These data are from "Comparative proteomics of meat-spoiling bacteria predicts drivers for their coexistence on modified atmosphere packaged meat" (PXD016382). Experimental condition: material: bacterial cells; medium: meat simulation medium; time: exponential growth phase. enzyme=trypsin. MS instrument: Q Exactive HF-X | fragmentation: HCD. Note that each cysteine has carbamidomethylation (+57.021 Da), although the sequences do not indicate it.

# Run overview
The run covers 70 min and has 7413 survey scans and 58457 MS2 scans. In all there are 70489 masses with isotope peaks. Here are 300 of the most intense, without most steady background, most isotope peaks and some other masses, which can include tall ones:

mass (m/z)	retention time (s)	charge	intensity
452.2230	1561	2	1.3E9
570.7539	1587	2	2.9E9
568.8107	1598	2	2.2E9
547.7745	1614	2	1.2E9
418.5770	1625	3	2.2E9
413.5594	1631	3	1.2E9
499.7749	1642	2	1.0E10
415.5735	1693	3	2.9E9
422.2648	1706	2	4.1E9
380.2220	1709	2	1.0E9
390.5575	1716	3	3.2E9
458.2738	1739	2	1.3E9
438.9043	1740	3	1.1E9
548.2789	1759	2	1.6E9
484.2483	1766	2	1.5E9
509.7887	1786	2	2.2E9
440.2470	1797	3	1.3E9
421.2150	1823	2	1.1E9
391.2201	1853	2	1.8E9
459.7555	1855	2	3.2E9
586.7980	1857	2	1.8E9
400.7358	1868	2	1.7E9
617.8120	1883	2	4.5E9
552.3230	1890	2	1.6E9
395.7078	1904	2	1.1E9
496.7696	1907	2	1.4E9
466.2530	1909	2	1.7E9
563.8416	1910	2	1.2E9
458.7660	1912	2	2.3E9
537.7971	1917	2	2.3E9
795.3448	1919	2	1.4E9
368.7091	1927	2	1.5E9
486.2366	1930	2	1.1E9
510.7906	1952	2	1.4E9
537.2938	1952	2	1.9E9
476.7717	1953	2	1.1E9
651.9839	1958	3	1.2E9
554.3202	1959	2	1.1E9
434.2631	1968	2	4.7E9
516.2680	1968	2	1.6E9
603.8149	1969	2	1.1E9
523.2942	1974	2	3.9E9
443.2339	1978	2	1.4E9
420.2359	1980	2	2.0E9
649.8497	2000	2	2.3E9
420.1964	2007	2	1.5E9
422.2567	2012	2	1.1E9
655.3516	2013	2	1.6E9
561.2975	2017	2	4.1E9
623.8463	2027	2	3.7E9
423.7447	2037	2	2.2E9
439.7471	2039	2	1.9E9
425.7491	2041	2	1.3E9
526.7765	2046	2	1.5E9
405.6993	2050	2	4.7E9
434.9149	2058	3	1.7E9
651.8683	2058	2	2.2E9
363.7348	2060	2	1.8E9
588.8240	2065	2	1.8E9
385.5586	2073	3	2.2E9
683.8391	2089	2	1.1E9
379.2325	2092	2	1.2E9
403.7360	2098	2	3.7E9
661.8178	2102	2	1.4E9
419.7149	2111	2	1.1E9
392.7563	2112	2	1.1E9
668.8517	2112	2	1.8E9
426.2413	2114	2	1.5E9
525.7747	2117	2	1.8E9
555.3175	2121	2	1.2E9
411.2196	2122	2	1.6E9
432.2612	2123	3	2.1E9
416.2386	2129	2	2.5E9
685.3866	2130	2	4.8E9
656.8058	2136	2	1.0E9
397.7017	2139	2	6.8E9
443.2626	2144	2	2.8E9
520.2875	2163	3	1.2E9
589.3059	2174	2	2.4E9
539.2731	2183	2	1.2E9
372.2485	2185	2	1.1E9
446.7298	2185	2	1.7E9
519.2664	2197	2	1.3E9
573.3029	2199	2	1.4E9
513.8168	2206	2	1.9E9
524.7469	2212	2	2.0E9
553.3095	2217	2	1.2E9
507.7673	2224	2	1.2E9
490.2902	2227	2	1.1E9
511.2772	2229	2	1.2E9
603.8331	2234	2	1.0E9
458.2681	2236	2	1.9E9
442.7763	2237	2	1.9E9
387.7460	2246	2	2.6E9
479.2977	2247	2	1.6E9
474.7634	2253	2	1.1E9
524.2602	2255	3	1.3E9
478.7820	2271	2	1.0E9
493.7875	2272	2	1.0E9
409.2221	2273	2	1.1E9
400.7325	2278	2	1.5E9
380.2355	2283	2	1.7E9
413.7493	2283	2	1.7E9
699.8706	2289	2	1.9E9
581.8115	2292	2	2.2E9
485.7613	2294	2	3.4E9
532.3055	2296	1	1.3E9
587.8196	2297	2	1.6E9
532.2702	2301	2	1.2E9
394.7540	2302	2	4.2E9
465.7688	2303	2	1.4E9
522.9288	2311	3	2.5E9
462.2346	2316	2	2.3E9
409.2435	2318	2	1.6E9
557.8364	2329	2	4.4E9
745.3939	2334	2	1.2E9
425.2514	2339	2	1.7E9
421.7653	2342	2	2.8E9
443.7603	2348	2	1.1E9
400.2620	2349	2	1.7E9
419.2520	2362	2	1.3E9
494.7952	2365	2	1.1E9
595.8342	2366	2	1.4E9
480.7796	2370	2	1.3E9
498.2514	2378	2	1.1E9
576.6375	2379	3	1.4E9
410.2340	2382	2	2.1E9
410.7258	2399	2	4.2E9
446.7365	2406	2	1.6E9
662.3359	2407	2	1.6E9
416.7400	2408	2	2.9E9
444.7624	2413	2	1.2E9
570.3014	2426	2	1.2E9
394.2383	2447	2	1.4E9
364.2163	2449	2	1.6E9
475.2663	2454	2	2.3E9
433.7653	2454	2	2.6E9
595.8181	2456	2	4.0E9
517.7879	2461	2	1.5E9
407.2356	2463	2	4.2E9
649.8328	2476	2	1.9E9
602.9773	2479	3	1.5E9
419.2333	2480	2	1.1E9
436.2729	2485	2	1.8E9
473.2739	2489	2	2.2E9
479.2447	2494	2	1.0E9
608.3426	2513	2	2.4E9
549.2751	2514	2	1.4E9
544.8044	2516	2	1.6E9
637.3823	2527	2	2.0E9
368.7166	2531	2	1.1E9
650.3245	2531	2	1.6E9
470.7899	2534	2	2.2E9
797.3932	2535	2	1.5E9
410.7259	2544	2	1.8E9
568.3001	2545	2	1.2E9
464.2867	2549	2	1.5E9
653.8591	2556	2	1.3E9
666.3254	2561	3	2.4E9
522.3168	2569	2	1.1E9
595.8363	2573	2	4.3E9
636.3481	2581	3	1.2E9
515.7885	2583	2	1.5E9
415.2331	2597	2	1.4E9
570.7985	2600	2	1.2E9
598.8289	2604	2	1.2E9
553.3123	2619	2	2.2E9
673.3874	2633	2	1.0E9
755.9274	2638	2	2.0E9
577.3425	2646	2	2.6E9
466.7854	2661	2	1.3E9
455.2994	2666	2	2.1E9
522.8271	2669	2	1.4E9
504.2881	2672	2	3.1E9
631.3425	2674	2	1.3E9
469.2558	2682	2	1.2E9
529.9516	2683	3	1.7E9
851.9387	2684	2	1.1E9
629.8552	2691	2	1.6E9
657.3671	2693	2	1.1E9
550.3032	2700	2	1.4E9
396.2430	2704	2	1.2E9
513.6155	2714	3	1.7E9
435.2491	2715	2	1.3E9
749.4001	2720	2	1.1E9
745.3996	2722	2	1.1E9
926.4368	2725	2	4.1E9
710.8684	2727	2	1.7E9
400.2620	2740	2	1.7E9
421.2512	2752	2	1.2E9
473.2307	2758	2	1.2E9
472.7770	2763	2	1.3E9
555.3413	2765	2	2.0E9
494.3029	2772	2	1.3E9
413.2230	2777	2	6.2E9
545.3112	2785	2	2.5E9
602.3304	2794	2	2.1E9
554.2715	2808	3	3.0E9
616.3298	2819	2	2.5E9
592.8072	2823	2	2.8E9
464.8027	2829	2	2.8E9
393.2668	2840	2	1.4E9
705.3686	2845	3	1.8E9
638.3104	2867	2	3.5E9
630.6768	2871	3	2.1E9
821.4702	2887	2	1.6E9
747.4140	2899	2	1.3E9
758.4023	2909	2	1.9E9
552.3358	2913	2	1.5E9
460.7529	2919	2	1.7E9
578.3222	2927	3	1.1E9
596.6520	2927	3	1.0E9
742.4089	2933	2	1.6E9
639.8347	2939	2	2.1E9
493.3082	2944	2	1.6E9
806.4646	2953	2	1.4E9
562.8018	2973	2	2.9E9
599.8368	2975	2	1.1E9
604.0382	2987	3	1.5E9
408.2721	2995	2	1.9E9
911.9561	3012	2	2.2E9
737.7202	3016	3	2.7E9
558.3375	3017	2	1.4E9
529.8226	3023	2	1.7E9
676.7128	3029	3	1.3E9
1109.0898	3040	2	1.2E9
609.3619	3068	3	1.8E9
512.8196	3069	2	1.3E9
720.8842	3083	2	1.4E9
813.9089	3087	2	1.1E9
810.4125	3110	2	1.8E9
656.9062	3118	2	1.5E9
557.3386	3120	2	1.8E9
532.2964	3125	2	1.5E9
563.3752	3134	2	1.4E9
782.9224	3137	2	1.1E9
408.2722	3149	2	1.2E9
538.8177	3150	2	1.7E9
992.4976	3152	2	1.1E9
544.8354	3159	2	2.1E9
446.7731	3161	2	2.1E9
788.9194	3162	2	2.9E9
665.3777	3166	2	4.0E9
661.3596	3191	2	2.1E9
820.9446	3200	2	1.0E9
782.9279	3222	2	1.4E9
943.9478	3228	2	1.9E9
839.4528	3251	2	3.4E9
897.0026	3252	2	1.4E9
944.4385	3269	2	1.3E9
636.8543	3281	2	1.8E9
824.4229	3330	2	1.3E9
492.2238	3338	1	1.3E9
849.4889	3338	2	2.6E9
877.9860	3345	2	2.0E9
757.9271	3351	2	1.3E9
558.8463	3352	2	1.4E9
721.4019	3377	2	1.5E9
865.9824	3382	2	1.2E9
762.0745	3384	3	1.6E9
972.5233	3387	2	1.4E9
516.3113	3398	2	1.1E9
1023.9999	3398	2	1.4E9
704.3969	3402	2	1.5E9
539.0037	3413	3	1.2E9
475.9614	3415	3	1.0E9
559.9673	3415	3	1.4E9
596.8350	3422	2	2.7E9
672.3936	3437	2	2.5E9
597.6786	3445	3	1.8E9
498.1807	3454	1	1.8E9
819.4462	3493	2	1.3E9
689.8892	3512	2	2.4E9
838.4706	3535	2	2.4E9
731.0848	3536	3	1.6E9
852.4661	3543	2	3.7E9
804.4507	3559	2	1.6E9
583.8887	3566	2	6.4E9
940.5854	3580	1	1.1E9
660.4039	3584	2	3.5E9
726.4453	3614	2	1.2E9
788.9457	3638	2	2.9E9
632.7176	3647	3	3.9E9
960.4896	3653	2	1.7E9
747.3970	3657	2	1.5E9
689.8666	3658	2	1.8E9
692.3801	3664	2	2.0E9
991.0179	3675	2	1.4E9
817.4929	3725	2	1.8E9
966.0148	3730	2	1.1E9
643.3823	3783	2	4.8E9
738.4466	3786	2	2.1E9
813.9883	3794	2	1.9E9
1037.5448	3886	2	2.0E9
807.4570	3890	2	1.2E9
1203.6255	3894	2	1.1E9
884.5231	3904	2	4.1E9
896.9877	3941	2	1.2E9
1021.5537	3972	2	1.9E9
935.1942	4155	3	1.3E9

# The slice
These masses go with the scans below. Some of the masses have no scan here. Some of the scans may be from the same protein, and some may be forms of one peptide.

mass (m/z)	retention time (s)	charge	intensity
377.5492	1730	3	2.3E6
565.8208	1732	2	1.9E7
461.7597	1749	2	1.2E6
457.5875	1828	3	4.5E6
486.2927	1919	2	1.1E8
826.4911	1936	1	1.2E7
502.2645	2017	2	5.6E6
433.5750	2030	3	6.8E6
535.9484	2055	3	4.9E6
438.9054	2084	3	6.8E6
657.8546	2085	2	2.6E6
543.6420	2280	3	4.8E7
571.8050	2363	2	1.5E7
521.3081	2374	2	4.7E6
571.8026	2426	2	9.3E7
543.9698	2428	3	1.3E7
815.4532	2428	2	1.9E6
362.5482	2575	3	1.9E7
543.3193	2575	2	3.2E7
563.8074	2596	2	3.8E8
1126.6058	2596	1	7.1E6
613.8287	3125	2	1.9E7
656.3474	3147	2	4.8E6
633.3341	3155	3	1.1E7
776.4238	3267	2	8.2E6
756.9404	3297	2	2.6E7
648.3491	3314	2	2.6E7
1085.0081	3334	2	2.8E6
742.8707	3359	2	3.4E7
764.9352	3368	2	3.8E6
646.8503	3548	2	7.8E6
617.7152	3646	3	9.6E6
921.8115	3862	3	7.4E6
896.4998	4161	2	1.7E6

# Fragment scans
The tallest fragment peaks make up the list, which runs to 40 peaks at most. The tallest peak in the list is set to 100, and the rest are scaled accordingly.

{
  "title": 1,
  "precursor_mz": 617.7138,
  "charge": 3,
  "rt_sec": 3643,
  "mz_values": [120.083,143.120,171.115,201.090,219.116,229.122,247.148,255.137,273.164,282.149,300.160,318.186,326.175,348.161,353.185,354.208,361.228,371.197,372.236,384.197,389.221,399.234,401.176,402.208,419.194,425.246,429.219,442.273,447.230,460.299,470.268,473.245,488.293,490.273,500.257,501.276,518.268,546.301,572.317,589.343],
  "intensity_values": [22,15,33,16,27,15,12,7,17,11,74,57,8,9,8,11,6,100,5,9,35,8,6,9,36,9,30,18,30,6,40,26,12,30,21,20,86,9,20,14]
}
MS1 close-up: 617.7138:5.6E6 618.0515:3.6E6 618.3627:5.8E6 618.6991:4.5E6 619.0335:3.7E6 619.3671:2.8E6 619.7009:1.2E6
Sequence: not identified

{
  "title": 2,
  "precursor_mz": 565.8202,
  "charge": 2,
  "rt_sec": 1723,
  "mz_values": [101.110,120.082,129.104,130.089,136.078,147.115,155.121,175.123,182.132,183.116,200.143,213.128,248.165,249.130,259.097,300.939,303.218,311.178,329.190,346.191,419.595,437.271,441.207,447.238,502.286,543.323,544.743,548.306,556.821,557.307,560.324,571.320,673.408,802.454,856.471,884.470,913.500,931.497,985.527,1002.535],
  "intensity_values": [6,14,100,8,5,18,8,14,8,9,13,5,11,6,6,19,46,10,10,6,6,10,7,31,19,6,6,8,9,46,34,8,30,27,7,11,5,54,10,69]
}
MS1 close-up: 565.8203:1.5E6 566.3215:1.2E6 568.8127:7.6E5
Sequence: KAEELITNGR
Match probability: 0.99
Other contenders: none
Fragment annotation: 101.110 [a(1)+], 175.123 [y(1)+], 182.132 [b(2)-H2O+], 183.116 [b(2)-NH3+], 200.143 [b(2)+], 259.097 [EE internal], 311.178 [b(3)-H2O+], 329.190 [b(3)+], 346.191 [y(3)+], 441.207 [b(4)-NH3+], 447.238 [y(4)+], 543.323 [a(5)+], 557.307 [parent-NH3++], 560.324 [y(5)+], 571.320 [b(5)+], 673.408 [y(6)+], 802.454 [y(7)+], 931.497 [y(8)+], 1002.535 [y(9)+]

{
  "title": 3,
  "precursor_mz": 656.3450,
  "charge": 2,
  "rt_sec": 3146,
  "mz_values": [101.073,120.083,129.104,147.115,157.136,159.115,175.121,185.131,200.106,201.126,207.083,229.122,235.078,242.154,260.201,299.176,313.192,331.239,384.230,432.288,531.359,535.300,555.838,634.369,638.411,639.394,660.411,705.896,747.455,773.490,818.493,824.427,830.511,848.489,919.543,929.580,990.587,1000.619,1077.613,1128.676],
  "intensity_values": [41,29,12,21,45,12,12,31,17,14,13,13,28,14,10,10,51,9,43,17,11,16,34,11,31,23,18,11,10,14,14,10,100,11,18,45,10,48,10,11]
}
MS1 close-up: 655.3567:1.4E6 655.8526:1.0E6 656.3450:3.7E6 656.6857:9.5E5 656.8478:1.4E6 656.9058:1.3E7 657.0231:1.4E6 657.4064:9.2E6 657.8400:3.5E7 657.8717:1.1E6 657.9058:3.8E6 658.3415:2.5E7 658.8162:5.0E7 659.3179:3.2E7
Sequence: M[Oxidation]SSATALVGSMLK
Match probability: 0.99
Other contenders: none
Fragment annotation: 129.104 [y(1)-H2O+], 147.115 [y(1)+], 207.083 [a(2)+], 235.078 [b(2)+], 260.201 [y(2)+], 535.300 [y(5)+], 634.369 [y(6)+], 747.455 [y(7)+], 818.493 [y(8)+], 919.543 [y(9)+], 990.587 [y(10)+], 1077.613 [y(11)+]
Probable co-eluting peptide: ALQAVGLEVTAIK, 2+, precursor 656.91. Ions: 185.131 [b(2)+], 313.192 [b(3)+], 331.239 [y(3)+], 384.230 [b(4)+], 432.288 [y(4)+], 531.359 [y(5)+], 773.490 [y(7)+], 830.511 [y(8)+], 929.580 [y(9)+], 1000.619 [y(10)+], 1128.676 [y(11)+]

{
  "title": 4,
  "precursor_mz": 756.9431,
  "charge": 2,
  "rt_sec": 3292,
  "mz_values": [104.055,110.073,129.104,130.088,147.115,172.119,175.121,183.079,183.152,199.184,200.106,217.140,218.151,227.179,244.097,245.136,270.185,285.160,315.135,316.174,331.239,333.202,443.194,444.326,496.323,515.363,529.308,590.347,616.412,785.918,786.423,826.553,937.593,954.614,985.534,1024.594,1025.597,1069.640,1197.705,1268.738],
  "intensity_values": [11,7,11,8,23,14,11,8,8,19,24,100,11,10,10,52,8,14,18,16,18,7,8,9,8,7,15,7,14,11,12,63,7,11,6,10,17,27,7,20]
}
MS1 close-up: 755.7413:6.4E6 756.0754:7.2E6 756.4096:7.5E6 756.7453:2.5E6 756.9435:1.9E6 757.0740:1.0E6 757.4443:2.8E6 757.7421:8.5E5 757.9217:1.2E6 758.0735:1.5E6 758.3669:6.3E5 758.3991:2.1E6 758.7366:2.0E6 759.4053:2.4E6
Sequence: MIAQDQPITAILAK
Match probability: 0.90
Other contenders: none
Fragment annotation: 104.055 [imm. M], 129.104 [y(1)-H2O+], 130.088 [y(1)-NH3+], 147.115 [y(1)+], 199.184 [IL-CO internal], 200.106 [AQ internal], 217.140 [a(2)+], 218.151 [y(2)+], 227.179 [IL internal], 244.097 [QD internal], 245.136 [b(2)+], 315.135 [AQD internal], 316.174 [b(3)+], 331.239 [y(3)+], 443.194 [AQDQ internal], 444.326 [y(4)+], 496.323 [PITAI internal], 515.363 [y(5)+], 590.347 [y(11)-H2O++], 616.412 [y(6)+], 826.553 [y(8)+], 937.593 [y(9)-NH3+], 954.614 [y(9)+], 1069.640 [y(10)+], 1197.705 [y(11)+], 1268.738 [y(12)+]

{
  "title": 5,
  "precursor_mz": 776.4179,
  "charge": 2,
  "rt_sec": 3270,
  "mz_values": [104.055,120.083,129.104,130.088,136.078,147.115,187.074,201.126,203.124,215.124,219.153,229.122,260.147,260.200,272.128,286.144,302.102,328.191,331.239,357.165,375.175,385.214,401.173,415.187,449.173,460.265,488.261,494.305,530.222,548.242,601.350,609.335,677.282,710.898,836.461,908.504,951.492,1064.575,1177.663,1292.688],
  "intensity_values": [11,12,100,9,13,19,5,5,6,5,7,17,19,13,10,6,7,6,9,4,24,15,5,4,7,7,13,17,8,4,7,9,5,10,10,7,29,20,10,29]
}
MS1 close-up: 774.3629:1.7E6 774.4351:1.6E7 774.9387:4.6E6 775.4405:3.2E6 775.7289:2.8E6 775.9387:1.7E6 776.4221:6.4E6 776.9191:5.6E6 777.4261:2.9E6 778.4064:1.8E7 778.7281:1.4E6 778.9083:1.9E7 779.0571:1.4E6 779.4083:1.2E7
Sequence: MKDLIDNIDYALK
Match probability: 0.99
Other contenders: none
Fragment annotation: 104.055 [imm. M], 129.104 [y(1)-H2O+], 130.088 [y(1)-NH3+], 136.078 [imm. Y], 147.115 [y(1)+], 201.126 [DL-CO internal], 229.122 [DL internal], 260.147 [b(2)+], 260.200 [y(2)+], 331.239 [y(3)+], 357.165 [b(3)-H2O+], 375.175 [b(3)+], 460.265 [a(4)+], 488.261 [b(4)+], 494.305 [y(4)+], 601.350 [b(5)+], 609.335 [y(5)+], 710.898 [y(12)++], 836.461 [y(7)+], 951.492 [y(8)+], 1064.575 [y(9)+], 1177.663 [y(10)+], 1292.688 [y(11)+]

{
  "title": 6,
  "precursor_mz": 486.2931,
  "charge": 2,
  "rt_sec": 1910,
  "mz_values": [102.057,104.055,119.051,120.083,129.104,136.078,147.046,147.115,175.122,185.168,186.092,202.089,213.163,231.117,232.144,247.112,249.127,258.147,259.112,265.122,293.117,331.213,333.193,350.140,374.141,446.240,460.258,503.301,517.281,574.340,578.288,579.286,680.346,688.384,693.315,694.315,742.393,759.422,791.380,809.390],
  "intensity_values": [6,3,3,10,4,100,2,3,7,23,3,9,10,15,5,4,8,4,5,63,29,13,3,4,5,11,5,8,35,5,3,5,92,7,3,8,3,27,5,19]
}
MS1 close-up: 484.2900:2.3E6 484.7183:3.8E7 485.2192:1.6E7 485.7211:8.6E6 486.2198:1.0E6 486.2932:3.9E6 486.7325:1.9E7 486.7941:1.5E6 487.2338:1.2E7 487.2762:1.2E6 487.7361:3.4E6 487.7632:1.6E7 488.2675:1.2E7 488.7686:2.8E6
Sequence: VIANAGIASR
Match probability: 0.99
Other contenders: none
Fragment annotation: 175.122 [y(1)+], 185.168 [a(2)+], 213.163 [b(2)+], 333.193 [y(3)+], 503.301 [y(5)+], 574.340 [y(6)+], 688.384 [y(7)+], 742.393 [y(8)-NH3+], 759.422 [y(8)+]

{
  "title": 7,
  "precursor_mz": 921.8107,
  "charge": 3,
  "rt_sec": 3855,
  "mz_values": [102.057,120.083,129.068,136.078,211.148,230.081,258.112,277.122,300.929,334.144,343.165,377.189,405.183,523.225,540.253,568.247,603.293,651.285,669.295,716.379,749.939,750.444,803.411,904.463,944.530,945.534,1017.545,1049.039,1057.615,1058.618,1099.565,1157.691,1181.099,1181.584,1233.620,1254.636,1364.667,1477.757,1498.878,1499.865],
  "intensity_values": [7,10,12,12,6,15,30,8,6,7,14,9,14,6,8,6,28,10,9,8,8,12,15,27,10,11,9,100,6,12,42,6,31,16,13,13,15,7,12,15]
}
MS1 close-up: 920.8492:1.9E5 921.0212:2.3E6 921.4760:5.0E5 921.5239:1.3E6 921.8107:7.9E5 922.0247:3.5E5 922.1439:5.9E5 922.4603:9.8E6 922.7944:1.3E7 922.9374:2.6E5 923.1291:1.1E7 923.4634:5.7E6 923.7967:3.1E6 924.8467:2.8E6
Sequence: no peptide assigned

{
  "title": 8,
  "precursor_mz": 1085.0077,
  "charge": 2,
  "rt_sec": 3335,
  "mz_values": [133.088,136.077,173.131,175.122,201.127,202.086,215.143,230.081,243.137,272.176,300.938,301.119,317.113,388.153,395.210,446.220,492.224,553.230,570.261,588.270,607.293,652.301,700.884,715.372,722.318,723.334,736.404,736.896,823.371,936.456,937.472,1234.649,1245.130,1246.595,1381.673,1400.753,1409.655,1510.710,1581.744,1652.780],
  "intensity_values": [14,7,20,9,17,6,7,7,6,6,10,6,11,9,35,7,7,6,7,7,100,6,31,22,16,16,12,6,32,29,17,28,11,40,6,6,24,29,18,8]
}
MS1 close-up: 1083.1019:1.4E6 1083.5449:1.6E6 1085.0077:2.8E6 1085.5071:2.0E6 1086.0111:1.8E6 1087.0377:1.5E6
Sequence: DINDGCIM[Oxidation]PSITIAFDDQK
Match probability: 0.90
Other contenders: none
Fragment annotation: 201.127 [a(2)+], 652.301 [y(5)+], 723.334 [y(6)+], 937.472 [y(8)+], 1234.649 [y(11)+], 1381.673 [y(12)+]

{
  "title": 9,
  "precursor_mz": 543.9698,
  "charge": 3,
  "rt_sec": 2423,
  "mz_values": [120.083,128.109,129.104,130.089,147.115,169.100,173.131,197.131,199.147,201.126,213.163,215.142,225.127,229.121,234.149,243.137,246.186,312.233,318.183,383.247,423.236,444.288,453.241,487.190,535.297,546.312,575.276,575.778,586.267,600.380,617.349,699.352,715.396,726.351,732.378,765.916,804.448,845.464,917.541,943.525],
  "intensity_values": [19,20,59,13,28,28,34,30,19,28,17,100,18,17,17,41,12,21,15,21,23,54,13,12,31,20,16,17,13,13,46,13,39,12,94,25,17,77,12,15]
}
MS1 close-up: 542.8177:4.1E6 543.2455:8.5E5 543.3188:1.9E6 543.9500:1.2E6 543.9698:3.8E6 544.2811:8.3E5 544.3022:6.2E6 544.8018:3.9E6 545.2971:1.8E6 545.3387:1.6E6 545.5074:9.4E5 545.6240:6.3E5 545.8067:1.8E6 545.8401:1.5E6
Sequence: VTGSDKVEVN[Deamidated]GVPLSK
Match probability: 0.95
Other contenders: none
Fragment annotation: 129.104 [y(1)-H2O+], 130.089 [y(1)-NH3+], 147.115 [y(1)+], 173.131 [a(2)+], 201.126 [b(2)+], 234.149 [y(2)+], 444.288 [y(4)+], 600.380 [y(6)+], 765.916 [y(15)++], 943.525 [y(9)+]

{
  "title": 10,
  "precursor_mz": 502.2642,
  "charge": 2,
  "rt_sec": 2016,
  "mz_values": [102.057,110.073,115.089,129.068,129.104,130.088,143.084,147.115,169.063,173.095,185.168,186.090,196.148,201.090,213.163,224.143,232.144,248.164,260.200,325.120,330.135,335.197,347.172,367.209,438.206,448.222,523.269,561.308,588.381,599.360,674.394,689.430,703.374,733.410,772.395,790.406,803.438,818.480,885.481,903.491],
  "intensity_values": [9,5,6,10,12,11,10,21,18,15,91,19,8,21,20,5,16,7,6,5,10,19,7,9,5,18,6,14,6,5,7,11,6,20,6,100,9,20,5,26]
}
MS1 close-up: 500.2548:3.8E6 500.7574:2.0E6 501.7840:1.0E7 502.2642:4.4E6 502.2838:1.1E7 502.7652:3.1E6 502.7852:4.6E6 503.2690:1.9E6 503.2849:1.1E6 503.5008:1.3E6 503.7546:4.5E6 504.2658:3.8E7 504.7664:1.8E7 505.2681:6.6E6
Sequence: AEELITN[Deamidated]GR
Match probability: 0.99
Other contenders: none
Fragment annotation: 102.057 [imm. E], 173.095 [a(2)+], 201.090 [b(2)+], 232.144 [y(2)+], 330.135 [b(3)+], 347.172 [y(3)+], 448.222 [y(4)+], 561.308 [y(5)+], 674.394 [y(6)+], 803.438 [y(7)+]

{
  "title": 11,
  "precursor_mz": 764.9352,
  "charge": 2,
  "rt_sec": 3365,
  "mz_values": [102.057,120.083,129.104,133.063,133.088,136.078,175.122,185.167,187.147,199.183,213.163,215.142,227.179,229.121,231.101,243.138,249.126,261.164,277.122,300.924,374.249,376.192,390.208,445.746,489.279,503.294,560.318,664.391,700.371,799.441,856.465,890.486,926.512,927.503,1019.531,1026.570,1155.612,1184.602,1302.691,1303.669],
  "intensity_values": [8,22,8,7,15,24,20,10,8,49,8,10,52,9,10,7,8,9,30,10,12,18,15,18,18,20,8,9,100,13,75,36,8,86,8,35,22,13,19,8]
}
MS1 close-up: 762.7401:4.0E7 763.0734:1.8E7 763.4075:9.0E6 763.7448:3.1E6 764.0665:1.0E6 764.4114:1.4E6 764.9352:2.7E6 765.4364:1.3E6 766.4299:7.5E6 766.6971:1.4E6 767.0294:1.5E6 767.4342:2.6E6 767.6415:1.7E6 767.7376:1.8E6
Sequence: unknown

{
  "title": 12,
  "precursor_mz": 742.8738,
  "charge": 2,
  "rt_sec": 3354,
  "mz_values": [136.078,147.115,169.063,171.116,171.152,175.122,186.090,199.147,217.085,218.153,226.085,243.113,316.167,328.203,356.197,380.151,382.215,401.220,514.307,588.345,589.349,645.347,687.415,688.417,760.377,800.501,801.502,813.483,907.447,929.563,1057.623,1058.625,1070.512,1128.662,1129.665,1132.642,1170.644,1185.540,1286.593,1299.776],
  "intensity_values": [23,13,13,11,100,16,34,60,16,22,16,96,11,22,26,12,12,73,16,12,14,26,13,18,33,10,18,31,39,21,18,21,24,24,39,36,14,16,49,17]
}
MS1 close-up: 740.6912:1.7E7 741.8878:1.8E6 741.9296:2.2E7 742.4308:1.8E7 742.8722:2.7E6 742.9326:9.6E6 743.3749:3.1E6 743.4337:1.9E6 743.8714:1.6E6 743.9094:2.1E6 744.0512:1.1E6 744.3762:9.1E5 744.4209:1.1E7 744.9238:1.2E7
Sequence: VVTDYFDMIPER
Match probability: 0.90
Other contenders: none
Fragment annotation: 136.078 [imm. Y], 171.152 [a(2)+], 175.122 [y(1)+], 199.147 [b(2)+], 217.085 [TD internal], 380.151 [TDY internal], 401.220 [y(3)+], 514.307 [y(4)+], 645.347 [y(5)+], 760.377 [y(6)+], 907.447 [y(7)+], 1070.512 [y(8)+], 1185.540 [y(9)+], 1286.593 [y(10)+]
Probable co-eluting peptide: GQGLAQQLVEAAVAK, 2+, precursor 741.93. Ions: 147.115 [y(1)+], 186.090 [b(2)+], 218.153 [y(2)+], 243.113 [b(3)+], 356.197 [b(4)+], 588.345 [y(6)+], 687.415 [y(7)+], 800.501 [y(8)+]

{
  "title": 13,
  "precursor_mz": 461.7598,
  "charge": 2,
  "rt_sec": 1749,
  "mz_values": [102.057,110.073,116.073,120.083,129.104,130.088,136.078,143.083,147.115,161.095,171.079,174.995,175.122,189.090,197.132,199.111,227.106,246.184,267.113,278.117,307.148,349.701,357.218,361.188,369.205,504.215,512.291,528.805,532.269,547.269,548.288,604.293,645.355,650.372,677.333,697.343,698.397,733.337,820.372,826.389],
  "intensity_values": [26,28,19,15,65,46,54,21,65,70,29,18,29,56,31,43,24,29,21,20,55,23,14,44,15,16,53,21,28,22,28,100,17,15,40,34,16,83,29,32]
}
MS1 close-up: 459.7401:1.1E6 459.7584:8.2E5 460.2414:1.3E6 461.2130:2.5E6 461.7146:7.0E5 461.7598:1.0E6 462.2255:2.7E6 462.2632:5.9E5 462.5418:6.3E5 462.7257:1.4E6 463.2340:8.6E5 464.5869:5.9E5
Sequence: [Glu->pyro-Glu]-ELSVHEVK
Match probability: 0.70
Other contenders: none
Fragment annotation: 102.057 [imm. E], 110.073 [imm. H], 129.104 [y(1)-H2O+], 130.088 [y(1)-NH3+], 147.115 [y(1)+], 197.132 [a(2)+], 246.184 [y(2)+], 349.701 [y(6)++], 357.218 [y(3)-H2O+], 512.291 [y(4)+], 548.288 [b(5)+], 677.333 [b(6)+], 698.397 [y(6)+]

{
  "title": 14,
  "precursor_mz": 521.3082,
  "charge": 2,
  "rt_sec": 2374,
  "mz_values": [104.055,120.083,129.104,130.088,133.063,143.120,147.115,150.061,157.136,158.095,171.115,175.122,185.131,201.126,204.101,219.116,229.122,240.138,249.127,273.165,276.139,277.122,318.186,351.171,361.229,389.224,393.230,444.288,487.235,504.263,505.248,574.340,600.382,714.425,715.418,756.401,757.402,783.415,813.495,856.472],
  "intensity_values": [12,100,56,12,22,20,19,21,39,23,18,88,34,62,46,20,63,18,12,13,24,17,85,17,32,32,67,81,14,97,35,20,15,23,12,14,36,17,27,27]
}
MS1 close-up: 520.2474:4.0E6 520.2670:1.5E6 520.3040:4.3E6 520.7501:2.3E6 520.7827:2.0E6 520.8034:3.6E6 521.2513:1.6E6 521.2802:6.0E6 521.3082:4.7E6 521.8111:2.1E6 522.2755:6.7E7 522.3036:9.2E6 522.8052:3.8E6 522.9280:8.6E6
Compared with scan 9, the neutral mass is about 588.29 Da lighter. Recurring here: that scan's y(1)+, y(4)+ and y(6)+.
Sequence: VEVNGVPLSK
Match probability: 0.99
Other contenders: none
Fragment annotation: 129.104 [y(1)-H2O+], 130.088 [y(1)-NH3+], 147.115 [y(1)+], 201.126 [a(2)+], 229.122 [b(2)+], 444.288 [y(4)+], 600.382 [y(6)+], 714.425 [y(7)+], 813.495 [y(8)+]

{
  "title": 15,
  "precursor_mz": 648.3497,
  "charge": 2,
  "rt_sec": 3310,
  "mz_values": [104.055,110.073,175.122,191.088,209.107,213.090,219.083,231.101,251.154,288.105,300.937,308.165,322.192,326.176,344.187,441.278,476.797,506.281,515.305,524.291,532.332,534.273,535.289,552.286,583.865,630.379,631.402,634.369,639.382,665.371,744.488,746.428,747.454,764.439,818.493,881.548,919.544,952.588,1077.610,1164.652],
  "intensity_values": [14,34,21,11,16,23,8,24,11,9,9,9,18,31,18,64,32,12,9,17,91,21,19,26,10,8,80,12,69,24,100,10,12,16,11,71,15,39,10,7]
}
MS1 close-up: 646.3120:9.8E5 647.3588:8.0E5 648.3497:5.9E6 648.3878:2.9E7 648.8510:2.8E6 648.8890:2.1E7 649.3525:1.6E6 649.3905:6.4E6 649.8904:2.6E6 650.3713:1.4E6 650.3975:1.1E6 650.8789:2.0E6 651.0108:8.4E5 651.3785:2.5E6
Against scan 3, the neutral mass is about 15.99 Da lighter. Shared peaks include scan 3's y(6)+, y(7)+, y(8)+, y(9)+ and y(11)+. Shifted by that mass: scan 3's b(2)+ to 219.083.
Sequence: MSSATALVGSMLK
Match probability: 0.90
Other contenders: none
Fragment annotation: 104.055 [imm. M], 191.088 [a(2)+], 219.083 [b(2)+], 288.105 [b(3)-H2O+], 634.369 [y(6)+], 747.454 [y(7)+], 818.493 [y(8)+], 919.544 [y(9)+], 1077.610 [y(11)+], 1164.652 [y(12)+]
Probable co-eluting peptide: ETIAHLVPLFR, 2+, precursor 648.39. Ions: 175.122 [y(1)+], 231.101 [b(2)+], 322.192 [y(2)+], 344.187 [b(3)+], 532.332 [y(4)+], 552.286 [b(5)+], 631.402 [y(5)+], 665.371 [b(6)+], 744.488 [y(6)+], 764.439 [b(7)+], 881.548 [y(7)+], 952.588 [y(8)+]

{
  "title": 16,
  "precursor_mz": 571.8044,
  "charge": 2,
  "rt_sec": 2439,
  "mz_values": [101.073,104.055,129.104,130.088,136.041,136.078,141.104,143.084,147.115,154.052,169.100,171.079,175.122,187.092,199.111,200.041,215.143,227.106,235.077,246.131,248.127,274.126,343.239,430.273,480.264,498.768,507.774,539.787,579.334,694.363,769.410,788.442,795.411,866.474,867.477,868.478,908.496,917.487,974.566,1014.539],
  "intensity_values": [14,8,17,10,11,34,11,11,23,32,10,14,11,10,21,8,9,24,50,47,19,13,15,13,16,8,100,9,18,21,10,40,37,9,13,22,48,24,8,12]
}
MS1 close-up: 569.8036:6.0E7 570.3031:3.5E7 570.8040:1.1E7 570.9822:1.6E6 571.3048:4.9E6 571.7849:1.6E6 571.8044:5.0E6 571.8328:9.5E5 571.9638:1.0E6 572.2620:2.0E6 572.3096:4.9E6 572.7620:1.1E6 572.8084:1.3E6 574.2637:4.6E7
Sequence: GAPEGW[Oxidation]VSPVK
Match probability: 0.70
Other contenders: none
Fragment annotation: 101.073 [a(2)+], 129.104 [y(1)-H2O+], 130.088 [y(1)-NH3+], 147.115 [y(1)+], 343.239 [y(3)+], 430.273 [y(4)+], 498.768 [y(9)-H2O++], 507.774 [y(9)++], 788.442 [y(7)+], 917.487 [y(8)+], 1014.539 [y(9)+]

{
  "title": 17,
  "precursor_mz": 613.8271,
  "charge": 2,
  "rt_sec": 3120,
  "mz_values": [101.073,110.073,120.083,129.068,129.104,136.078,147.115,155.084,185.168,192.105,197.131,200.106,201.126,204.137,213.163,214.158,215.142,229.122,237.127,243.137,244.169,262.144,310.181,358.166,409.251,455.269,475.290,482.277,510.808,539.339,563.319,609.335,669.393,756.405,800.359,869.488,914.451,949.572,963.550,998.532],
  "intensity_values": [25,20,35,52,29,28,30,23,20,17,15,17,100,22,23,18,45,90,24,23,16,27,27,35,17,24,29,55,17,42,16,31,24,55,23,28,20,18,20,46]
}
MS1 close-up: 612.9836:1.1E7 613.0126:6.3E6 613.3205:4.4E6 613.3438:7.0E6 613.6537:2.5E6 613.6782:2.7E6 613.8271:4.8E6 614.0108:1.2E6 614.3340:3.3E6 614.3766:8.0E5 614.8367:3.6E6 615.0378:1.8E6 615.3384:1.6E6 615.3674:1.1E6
Sequence: VEELFAEVYK
Match probability: 0.99
Other contenders: none
Fragment annotation: 120.083 [imm. F], 129.104 [y(1)-H2O+], 136.078 [imm. Y], 147.115 [y(1)+], 201.126 [a(2)+], 215.142 [EL-CO internal], 229.122 [b(2)+], 243.137 [EL internal], 310.181 [y(2)+], 358.166 [b(3)+], 409.251 [y(3)+], 609.335 [y(5)+], 756.405 [y(6)+], 869.488 [y(7)+], 998.532 [y(8)+]

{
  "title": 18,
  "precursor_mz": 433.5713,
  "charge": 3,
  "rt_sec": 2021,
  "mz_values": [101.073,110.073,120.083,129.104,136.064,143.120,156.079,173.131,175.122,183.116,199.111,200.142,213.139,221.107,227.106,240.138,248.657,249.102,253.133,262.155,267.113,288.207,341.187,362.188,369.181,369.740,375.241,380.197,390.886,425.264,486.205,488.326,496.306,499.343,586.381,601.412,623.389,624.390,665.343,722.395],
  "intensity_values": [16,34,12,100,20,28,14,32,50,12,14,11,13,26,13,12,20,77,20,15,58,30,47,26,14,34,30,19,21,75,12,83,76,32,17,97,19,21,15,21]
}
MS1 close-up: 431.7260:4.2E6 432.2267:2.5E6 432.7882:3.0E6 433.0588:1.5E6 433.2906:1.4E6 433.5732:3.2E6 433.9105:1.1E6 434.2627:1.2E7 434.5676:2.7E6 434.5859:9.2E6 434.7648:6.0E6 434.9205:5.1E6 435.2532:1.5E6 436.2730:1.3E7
Sequence: no reliable match

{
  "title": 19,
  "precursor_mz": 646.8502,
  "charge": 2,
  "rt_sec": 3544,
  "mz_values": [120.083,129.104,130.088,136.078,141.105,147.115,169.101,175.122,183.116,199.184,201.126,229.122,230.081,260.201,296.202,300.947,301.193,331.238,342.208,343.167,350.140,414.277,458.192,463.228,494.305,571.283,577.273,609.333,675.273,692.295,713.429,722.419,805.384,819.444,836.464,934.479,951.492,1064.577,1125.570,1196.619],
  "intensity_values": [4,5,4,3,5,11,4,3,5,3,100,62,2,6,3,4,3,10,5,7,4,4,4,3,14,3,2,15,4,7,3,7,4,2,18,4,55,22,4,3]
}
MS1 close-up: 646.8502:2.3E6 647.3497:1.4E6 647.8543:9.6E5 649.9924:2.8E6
Against scan 5, this peptide measures about 259.14 Da lighter. Recurring here: scan 5's y(1)+, y(2)+, y(3)+, y(4)+, y(5)+, y(7)+, y(8)+ and y(9)+. Moved by the same mass: that scan's b(4)+ to 229.122 (b(2)+ here), b(5)+ to 342.208 (b(3)+ here).
Sequence: DLIDNIDYALK
Match probability: 0.99
Other contenders: none
Fragment annotation: 129.104 [y(1)-H2O+], 130.088 [y(1)-NH3+], 136.078 [imm. Y], 147.115 [y(1)+], 201.126 [a(2)+], 229.122 [b(2)+], 230.081 [DN internal], 260.201 [y(2)+], 331.238 [y(3)+], 342.208 [b(3)+], 343.167 [IDN internal], 350.140 [DYA internal], 458.192 [DNID internal], 463.228 [IDYA internal], 494.305 [y(4)+], 571.283 [b(5)+], 609.333 [y(5)+], 722.419 [y(6)+], 819.444 [y(7)-NH3+], 836.464 [y(7)+], 951.492 [y(8)+], 1064.577 [y(9)+]

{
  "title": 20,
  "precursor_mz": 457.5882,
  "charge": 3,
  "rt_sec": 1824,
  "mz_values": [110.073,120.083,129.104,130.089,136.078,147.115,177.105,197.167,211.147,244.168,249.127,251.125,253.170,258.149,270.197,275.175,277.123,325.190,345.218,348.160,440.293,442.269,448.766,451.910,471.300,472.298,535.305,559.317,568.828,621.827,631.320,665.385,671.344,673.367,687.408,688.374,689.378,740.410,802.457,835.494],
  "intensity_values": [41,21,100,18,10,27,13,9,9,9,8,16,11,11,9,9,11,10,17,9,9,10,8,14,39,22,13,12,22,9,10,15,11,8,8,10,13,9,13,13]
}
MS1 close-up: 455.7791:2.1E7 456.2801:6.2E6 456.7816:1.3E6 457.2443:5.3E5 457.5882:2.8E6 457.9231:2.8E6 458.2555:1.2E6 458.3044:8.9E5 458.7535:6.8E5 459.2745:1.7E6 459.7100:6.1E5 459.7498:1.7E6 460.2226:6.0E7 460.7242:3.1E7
Sequence: KMFEAVGHPVQK
Match probability: 0.99
Other contenders: none
Fragment annotation: 110.073 [imm. H], 120.083 [imm. F], 129.104 [y(1)-H2O+], 130.089 [y(1)-NH3+], 147.115 [y(1)+], 258.149 [y(2)-NH3+], 275.175 [y(2)+], 325.190 [PVQ internal], 348.160 [FEA internal], 451.910 [parent-NH3+++], 471.300 [y(4)+], 621.827 [y(11)++], 665.385 [y(6)+], 835.494 [y(8)+]

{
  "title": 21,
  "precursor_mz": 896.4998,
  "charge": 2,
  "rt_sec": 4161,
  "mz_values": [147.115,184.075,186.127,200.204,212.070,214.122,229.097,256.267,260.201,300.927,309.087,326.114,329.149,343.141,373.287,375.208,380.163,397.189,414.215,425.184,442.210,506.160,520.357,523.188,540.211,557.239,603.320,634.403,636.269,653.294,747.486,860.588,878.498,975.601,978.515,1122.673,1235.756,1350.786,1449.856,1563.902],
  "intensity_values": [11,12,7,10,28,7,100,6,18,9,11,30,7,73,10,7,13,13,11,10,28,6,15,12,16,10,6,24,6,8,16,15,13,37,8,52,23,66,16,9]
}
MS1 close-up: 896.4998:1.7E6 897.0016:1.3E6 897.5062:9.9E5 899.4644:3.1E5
Sequence: NNNVDLFDLLNFILK
Match probability: 0.99
Other contenders: none
Fragment annotation: 147.115 [y(1)+], 186.127 [NV-CO internal], 212.070 [b(2)-NH3+], 214.122 [NV internal], 229.097 [b(2)+], 260.201 [y(2)+], 326.114 [b(3)-NH3+], 329.149 [NVD internal], 343.141 [b(3)+], 373.287 [y(3)+], 375.208 [LNF internal], 414.215 [a(4)+], 425.184 [b(4)-NH3+], 442.210 [b(4)+], 520.357 [y(4)+], 540.211 [b(5)-NH3+], 557.239 [b(5)+], 634.403 [y(5)+], 653.294 [b(6)-NH3+], 747.486 [y(6)+], 975.601 [y(8)+], 1122.673 [y(9)+], 1235.756 [y(10)+], 1350.786 [y(11)+], 1449.856 [y(12)+], 1563.902 [y(13)+]

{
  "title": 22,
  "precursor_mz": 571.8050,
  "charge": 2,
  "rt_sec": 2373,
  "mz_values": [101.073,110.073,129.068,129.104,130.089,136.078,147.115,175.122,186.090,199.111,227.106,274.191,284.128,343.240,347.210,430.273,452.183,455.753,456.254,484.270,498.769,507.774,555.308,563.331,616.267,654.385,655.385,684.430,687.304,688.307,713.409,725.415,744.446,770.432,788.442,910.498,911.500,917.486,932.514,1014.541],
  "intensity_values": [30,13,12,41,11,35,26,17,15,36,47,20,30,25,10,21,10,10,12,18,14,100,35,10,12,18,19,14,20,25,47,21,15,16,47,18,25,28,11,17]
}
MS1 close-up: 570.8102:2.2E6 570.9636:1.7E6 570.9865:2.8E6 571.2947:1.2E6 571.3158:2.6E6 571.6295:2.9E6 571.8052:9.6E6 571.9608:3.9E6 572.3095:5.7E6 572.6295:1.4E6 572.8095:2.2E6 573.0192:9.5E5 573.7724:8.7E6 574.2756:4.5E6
Sequence: GAPEGW[Oxidation]VSPVK
Match probability: 0.70
Other contenders: none
Fragment annotation: 101.073 [a(2)+], 129.068 [b(2)+], 129.104 [y(1)-H2O+], 130.089 [y(1)-NH3+], 147.115 [y(1)+], 199.111 [PE-CO internal], 227.106 [PE internal], 284.128 [PEG internal], 343.240 [y(3)+], 430.273 [y(4)+], 498.769 [y(9)-H2O++], 507.774 [y(9)++], 713.409 [y(6)-H2O+], 770.432 [y(7)-H2O+], 788.442 [y(7)+], 917.486 [y(8)+], 1014.541 [y(9)+]

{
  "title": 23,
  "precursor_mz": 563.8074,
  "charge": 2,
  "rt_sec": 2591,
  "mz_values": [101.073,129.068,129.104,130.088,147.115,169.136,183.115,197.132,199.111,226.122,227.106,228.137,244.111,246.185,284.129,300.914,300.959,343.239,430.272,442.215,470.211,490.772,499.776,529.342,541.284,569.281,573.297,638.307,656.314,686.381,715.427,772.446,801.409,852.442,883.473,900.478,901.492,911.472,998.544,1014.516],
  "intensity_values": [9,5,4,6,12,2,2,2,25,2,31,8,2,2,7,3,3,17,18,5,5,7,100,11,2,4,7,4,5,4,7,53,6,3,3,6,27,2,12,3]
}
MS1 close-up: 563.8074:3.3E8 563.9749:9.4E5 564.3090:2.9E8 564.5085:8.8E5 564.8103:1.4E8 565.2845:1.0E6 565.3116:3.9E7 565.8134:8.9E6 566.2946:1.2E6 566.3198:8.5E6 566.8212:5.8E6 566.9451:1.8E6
Sequence: GAPEGWVSPVK
Match probability: 0.99
Other contenders: none
Fragment annotation: 101.073 [a(2)+], 129.068 [b(2)+], 129.104 [y(1)-H2O+], 130.088 [y(1)-NH3+], 147.115 [y(1)+], 169.136 [PV-CO internal], 197.132 [PV internal], 199.111 [PE-CO internal], 226.122 [b(3)+], 227.106 [PE internal], 244.111 [GW internal], 246.185 [y(2)+], 284.129 [PEG internal], 343.239 [y(3)+], 430.272 [y(4)+], 470.211 [PEGW internal], 490.772 [y(9)-H2O++], 499.776 [y(9)++], 529.342 [y(5)+], 569.281 [PEGWV internal], 656.314 [PEGWVS internal], 715.427 [y(6)+], 772.446 [y(7)+], 883.473 [y(8)-H2O+], 901.492 [y(8)+], 998.544 [y(9)+]

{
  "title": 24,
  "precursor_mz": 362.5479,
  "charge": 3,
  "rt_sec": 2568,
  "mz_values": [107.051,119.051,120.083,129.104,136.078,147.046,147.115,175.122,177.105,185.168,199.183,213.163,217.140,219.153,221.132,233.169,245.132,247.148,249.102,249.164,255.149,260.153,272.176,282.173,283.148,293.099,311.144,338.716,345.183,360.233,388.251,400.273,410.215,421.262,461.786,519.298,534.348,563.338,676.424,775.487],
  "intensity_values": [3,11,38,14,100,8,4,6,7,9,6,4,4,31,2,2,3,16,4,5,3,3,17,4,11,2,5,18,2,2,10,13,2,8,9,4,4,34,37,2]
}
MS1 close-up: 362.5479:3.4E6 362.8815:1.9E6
Sequence: YFVLYKPR
Match probability: 0.99
Other contenders: none
Fragment annotation: 120.083 [imm. F], 136.078 [imm. Y], 175.122 [y(1)+], 185.168 [VL-CO internal], 213.163 [VL internal], 219.153 [FV-CO internal], 247.148 [FV internal], 255.149 [y(2)-NH3+], 272.176 [y(2)+], 282.173 [y(4)++], 283.148 [a(2)+], 311.144 [b(2)+], 338.716 [y(5)++], 360.233 [FVL internal], 388.251 [y(6)++], 400.273 [y(3)+], 410.215 [b(3)+], 461.786 [y(7)++], 563.338 [y(4)+], 676.424 [y(5)+], 775.487 [y(6)+]

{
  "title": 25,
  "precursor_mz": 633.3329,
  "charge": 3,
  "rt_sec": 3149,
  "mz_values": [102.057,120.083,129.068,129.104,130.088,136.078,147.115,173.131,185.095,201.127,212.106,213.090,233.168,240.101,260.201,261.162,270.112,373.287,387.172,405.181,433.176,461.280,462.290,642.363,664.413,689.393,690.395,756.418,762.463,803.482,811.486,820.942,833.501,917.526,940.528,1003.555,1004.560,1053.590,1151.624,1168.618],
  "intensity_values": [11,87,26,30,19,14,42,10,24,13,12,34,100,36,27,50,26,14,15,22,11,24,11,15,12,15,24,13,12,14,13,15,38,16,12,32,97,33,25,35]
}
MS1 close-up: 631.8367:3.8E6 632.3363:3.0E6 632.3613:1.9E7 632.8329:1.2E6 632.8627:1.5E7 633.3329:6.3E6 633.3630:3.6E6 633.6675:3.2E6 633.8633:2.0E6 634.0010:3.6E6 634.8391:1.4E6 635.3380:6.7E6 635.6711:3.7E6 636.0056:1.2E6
Sequence: EQEDLTNKEFYQLLK
Match probability: 0.99
Other contenders: none
Fragment annotation: 102.057 [a(1)+], 120.083 [imm. F], 129.104 [y(1)-H2O+], 130.088 [y(1)-NH3+], 136.078 [imm. Y], 147.115 [y(1)+], 240.101 [b(2)-H2O+], 260.201 [y(2)+], 373.287 [y(3)+], 642.363 [y(10)++], 664.413 [y(5)+], 690.395 [y(11)-NH3++], 756.418 [y(12)++], 811.486 [y(6)+], 820.942 [y(13)++], 940.528 [y(7)+]

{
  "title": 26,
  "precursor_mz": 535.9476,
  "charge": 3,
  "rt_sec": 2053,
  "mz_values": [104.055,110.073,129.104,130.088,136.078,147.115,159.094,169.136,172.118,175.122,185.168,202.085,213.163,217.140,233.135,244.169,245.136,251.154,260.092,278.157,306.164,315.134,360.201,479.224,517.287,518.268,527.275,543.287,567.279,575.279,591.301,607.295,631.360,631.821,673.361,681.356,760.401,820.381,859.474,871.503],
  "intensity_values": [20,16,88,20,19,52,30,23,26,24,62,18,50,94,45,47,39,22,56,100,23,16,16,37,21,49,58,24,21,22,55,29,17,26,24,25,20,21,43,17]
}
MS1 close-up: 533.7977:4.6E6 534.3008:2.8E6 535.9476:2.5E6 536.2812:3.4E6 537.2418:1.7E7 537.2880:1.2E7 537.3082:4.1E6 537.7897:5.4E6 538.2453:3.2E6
Sequence: MIVLNN[Deamidated]GQKPM[Oxidation]STR
Match probability: 0.60
Other contenders: none
Fragment annotation: 104.055 [imm. M], 175.122 [y(1)+], 217.140 [a(2)+], 245.136 [b(2)+], 575.279 [y(10)++], 607.295 [y(5)+], 631.821 [y(11)++], 681.356 [y(12)++]

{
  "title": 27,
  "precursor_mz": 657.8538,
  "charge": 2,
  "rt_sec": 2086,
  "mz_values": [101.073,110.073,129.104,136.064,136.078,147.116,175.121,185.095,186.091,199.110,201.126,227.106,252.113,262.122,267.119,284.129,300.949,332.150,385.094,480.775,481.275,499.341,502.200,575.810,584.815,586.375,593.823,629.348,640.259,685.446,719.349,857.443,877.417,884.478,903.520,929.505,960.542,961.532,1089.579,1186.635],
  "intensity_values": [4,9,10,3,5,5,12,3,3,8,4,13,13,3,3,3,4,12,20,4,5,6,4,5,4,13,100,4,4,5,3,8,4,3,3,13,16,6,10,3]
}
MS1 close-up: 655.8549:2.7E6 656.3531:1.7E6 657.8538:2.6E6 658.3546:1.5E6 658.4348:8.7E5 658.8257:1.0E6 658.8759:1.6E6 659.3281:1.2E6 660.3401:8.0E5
Against scan 23, this peptide measures about 188.09 Da heavier. Moved by the same mass, divided by the ion's charge: scan 23's y(6)+ to 903.520 (y(7)+ here), y(7)+ to 960.542 (y(8)+ here), y(8)+ to 1089.579 (y(9)+ here), y(9)+ to 1186.635 (y(10)+ here), y(9)++ to 593.823 (y(10)++ here).
Sequence: GAPEGW[Dioxidation]VSPVKR
Match probability: 0.90
Other contenders: none
Fragment annotation: 101.073 [a(2)+], 175.121 [y(1)+], 185.095 [SP internal], 199.110 [PE-CO internal], 227.106 [PE internal], 284.129 [PEG internal], 480.775 [y(8)++], 481.275 [y(8)++ iso1], 499.341 [y(4)+], 502.200 [PEGW[Dioxidation] internal], 584.815 [y(10)-H2O++], 586.375 [y(5)+], 593.823 [y(10)++], 629.348 [y(11)++], 685.446 [y(6)+], 903.520 [y(7)+], 960.542 [y(8)+], 1089.579 [y(9)+], 1186.635 [y(10)+]

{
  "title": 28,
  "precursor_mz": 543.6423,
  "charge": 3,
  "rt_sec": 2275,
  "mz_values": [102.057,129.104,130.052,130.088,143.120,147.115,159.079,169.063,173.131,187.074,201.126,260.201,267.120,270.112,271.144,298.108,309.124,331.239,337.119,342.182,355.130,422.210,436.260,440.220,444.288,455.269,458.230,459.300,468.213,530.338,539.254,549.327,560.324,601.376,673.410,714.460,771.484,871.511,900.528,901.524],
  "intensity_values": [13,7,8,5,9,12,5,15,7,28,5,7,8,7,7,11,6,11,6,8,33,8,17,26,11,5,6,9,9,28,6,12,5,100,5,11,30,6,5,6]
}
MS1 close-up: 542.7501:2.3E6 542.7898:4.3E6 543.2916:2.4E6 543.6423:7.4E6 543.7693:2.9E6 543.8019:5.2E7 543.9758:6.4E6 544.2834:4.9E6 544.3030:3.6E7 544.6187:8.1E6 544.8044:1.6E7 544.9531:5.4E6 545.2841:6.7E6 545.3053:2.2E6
Compared with scan 9, this peptide measures about 0.98 Da lighter. Recurring here: scan 9's b(2)+, y(1)+ and y(4)+.
Sequence: VTGSDKVEVNGVPLSK
Match probability: 0.60
Other contenders: none
Fragment annotation: 130.088 [y(1)-NH3+], 147.115 [y(1)+], 173.131 [a(2)+], 201.126 [b(2)+], 444.288 [y(4)+]

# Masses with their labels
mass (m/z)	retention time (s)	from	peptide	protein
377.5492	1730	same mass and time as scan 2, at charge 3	KAEELITNGR	rluB
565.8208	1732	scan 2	KAEELITNGR	rluB
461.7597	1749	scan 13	[Glu->pyro-Glu]-ELSVHEVK (uncertain)	rluB, if the peptide is right
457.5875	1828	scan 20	KMFEAVGHPVQK	rluB
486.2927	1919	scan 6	VIANAGIASR	rluB
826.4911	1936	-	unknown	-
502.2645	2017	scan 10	AEELITN[Deamidated]GR	rluB
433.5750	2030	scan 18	unknown	-
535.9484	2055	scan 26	MIVLNN[Deamidated]GQKPM[Oxidation]STR (uncertain)	DUF262 domain-containing protein (A0A291KHV5), if the peptide is right
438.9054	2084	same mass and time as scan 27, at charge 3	GAPEGW[Dioxidation]VSPVKR	rplP
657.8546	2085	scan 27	GAPEGW[Dioxidation]VSPVKR	rplP
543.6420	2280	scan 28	VTGSDKVEVNGVPLSK (uncertain)	rluB, if the peptide is right
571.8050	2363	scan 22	GAPEGW[Oxidation]VSPVK (uncertain)	rplP, if the peptide is right
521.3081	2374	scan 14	VEVNGVPLSK	rluB
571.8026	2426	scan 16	GAPEGW[Oxidation]VSPVK (uncertain)	rplP, if the peptide is right
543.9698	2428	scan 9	VTGSDKVEVN[Deamidated]GVPLSK	rluB
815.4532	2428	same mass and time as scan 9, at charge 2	VTGSDKVEVN[Deamidated]GVPLSK	rluB
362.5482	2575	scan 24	YFVLYKPR	rluB
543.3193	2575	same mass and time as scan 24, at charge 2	YFVLYKPR	rluB
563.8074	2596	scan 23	GAPEGWVSPVK	rplP
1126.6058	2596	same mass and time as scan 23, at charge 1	GAPEGWVSPVK	rplP
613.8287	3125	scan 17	VEELFAEVYK	DegV family protein (A0A1D2KJE1)
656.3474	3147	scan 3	M[Oxidation]SSATALVGSMLK	DegV family protein (A0A1D2KJE1)
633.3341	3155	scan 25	EQEDLTNKEFYQLLK	DegV family protein (A0A1D2KJE1)
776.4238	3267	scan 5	MKDLIDNIDYALK	DUF262 domain-containing protein (A0A291KHV5)
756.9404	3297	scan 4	MIAQDQPITAILAK	DegV family protein (A0A1D2KJE1)
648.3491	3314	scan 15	MSSATALVGSMLK	DegV family protein (A0A1D2KJE1)
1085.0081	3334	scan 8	DINDGCIM[Oxidation]PSITIAFDDQK	DUF262 domain-containing protein (A0A291KHV5)
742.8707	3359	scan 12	VVTDYFDMIPER	rluB
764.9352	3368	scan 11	unknown	-
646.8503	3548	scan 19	DLIDNIDYALK	DUF262 domain-containing protein (A0A291KHV5)
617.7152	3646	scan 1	unknown	-
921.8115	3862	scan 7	unknown	-
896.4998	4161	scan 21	NNNVDLFDLLNFILK	DUF262 domain-containing protein (A0A291KHV5)

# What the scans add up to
- Scans 2, 6, 9, 10, 12, 14, 20 and 24: 8 peptides of Pseudouridine synthase (rluB, A0A1D2LJ05). These scans cover residues 7-16, 18-27, 42-57, 62-69, 83-94 and 192-203 of its 242 residues. Scans 13 and 28 may belong here too.
- Scans 3, 4, 15, 17 and 25: 4 peptides of DegV family protein (CNY62_07040, A0A1D2KJE1). These scans cover residues 39-53, 133-146, 172-184 and 212-221 of its 280 residues.
- Scans 5, 8, 19 and 21: 4 peptides of DUF262 domain-containing protein (CNY62_09885, A0A291KHV5). These scans cover residues 57-75, 236-250 and 294-306 of its 351 residues. Scan 26 may belong here too.
- Scans 23 and 27: 2 peptides of Large ribosomal subunit protein uL16 (rplP, A0A1D2KCY3). These scans cover residues 88-99 of its 144 residues. Scans 16 and 22 may belong here too.